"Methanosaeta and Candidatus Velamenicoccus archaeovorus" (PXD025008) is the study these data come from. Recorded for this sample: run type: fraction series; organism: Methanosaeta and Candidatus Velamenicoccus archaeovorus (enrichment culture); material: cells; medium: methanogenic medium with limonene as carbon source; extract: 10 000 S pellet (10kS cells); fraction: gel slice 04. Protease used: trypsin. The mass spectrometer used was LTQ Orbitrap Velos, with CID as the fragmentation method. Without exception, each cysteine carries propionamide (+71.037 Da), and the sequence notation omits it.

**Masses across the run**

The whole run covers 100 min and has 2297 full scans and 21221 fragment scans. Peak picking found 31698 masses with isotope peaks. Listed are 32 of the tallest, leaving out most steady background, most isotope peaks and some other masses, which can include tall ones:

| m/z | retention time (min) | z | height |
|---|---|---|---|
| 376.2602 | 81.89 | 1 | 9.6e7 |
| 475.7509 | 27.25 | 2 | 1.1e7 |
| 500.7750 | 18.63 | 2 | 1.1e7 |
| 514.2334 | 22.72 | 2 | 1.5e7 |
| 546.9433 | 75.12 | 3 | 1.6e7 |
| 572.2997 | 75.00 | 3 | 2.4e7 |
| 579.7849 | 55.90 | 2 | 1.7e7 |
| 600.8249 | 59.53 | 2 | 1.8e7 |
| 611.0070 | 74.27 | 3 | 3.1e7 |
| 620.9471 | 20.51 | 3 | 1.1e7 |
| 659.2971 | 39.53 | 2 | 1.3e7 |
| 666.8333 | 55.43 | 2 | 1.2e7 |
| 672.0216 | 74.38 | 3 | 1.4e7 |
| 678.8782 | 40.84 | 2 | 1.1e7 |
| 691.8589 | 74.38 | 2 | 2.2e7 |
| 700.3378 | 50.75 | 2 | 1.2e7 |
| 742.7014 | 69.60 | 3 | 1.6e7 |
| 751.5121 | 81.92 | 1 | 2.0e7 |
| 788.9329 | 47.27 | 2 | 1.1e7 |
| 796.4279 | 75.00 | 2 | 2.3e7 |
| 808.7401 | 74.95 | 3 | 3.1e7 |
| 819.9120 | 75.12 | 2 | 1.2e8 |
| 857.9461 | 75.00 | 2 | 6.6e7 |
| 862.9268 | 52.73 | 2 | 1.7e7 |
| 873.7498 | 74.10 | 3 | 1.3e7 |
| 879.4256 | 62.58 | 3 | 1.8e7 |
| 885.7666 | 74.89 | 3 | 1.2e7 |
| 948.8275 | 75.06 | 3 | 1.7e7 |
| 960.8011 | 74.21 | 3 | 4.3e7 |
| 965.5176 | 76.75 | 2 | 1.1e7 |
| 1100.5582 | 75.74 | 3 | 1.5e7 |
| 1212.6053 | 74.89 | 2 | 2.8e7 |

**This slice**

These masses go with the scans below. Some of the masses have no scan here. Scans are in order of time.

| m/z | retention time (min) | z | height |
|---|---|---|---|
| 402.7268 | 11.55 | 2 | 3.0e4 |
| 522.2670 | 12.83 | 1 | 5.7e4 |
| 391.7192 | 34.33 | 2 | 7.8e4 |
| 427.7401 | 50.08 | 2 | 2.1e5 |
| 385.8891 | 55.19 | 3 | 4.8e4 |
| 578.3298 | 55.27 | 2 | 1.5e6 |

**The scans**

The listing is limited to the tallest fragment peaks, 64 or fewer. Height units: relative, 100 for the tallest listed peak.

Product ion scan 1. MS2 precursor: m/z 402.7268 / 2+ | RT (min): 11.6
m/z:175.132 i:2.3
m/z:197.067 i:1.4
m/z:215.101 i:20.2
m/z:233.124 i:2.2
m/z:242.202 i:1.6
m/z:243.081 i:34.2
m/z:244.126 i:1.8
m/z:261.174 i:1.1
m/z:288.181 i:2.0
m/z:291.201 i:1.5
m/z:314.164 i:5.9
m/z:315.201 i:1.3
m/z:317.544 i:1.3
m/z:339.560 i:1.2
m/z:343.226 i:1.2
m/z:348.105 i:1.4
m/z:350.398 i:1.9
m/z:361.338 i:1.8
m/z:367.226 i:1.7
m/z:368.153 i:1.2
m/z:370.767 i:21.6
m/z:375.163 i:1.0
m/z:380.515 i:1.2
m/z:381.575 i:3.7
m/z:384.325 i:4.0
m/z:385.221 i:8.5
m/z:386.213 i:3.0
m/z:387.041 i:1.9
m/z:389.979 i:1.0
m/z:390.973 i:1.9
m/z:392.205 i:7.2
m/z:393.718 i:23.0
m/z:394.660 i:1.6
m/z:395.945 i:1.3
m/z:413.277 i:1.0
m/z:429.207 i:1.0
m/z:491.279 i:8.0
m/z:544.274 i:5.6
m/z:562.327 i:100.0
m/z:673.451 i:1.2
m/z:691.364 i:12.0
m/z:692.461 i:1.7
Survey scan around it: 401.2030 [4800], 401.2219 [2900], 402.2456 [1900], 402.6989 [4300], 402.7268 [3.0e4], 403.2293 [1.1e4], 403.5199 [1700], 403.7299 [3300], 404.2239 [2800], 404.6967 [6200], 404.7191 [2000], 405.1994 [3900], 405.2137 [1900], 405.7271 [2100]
Peak assignments:
- 392.205: y(4)
- 491.279: y(5) +V
- 562.327: y(6) +A
- 691.364: y(7) +E
- 314.164: b(3) +IEA
- 393.718: precursor-H2O^2
Best hit: IEAVTSGK
Estimated confidence: 0.98

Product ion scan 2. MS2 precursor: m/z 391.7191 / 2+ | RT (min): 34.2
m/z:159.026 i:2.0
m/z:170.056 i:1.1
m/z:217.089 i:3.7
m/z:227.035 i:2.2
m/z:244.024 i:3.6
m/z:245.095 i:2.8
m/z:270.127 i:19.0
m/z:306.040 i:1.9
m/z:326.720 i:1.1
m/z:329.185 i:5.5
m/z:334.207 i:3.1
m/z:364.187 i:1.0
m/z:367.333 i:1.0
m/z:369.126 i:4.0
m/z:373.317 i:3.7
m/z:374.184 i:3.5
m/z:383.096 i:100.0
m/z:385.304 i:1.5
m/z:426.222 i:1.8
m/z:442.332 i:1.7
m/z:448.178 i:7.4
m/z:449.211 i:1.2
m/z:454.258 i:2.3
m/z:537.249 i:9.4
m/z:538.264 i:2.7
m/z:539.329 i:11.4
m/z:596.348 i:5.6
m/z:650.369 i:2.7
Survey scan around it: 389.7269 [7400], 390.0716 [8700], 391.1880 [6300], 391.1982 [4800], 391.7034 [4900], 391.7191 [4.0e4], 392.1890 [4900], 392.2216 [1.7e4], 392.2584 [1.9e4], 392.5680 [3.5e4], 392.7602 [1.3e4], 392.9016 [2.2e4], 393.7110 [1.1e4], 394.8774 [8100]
Peak assignments:
- 329.185: y(3) +GPR
- 539.329: y(5) +PI
- 596.348: y(6) +G
- 454.258: b(4)
Best hit: WGPIGPR
Estimated confidence: 0.90

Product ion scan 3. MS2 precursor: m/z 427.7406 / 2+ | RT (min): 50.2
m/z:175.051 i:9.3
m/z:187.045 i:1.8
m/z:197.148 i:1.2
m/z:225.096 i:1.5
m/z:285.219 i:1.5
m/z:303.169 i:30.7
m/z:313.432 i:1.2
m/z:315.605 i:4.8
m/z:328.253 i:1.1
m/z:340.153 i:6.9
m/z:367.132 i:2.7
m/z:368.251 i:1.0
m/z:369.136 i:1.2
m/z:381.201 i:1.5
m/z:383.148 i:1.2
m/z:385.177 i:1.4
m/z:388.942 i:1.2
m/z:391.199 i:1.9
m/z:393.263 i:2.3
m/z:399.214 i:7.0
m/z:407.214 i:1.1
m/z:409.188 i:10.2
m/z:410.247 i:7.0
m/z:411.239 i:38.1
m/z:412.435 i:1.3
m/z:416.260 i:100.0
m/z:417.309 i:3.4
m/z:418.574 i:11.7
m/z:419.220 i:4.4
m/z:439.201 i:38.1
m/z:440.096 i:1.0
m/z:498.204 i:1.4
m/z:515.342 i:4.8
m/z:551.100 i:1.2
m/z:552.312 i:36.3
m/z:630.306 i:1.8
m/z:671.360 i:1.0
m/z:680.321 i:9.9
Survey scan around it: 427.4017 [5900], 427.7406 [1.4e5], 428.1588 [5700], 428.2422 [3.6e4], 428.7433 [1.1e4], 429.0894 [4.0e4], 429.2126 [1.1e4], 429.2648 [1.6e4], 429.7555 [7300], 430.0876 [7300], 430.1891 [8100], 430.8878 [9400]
Peak assignments:
- 303.169: y(2) +QR
- 416.260: y(3) +L
- 515.342: y(4) +V
- 340.153: b(3) +[Gln->pyro-Glu]-QLD
- 439.201: b(4) +V
- 552.312: b(5) +L
- 419.220: precursor-NH3^2
Best hit: [Gln->pyro-Glu]-QLDVLQR
Estimated confidence: 0.65
Runners-up: none of these (prob. 0.35)

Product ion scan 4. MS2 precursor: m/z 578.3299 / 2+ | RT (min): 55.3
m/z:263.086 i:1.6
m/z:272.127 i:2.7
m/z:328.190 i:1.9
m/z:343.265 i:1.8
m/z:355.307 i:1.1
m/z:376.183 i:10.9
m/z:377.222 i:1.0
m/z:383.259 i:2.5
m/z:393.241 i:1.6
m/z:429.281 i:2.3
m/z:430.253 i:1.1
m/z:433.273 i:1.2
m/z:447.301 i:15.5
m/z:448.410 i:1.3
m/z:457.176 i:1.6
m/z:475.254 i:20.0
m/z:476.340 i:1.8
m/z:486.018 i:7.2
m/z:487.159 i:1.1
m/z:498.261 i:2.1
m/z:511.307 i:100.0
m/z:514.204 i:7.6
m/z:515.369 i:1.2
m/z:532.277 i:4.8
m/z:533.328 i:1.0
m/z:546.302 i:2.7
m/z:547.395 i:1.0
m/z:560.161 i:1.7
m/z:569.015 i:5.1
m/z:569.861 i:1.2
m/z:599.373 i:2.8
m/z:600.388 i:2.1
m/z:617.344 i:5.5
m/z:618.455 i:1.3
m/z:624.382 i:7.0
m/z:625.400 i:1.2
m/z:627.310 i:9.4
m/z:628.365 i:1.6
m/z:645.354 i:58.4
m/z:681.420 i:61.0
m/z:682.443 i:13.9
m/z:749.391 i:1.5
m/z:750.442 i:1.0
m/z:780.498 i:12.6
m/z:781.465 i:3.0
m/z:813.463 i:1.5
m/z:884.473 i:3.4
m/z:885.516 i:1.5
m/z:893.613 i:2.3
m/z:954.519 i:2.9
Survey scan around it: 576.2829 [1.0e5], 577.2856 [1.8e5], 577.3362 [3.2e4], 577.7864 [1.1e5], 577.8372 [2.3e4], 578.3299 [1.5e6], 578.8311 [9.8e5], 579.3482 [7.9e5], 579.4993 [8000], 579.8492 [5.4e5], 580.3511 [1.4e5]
Peak assignments:
- 511.307: y(5)
- 624.382: y(6) +I
- 681.420: y(7) +G
- 780.498: y(8) +V
- 376.183: b(3) +FDL
- 475.254: b(4) +V
- 532.277: b(5) +G
- 645.354: b(6) +I
- 813.463: b(8) +PA
- 884.473: b(9) +A
- 328.190: int(DLV)
- 383.259: int(LVGI)
Best hit: FDLVGIPAAPR
Estimated confidence: 0.99

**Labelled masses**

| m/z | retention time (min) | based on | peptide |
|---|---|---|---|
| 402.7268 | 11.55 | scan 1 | IEAVTSGK |
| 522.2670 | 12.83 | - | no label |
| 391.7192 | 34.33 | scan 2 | WGPIGPR |
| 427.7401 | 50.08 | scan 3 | [Gln->pyro-Glu]-QLDVLQR (uncertain) |
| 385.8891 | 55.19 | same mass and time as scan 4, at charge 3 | FDLVGIPAAPR |
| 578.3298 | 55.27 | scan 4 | FDLVGIPAAPR |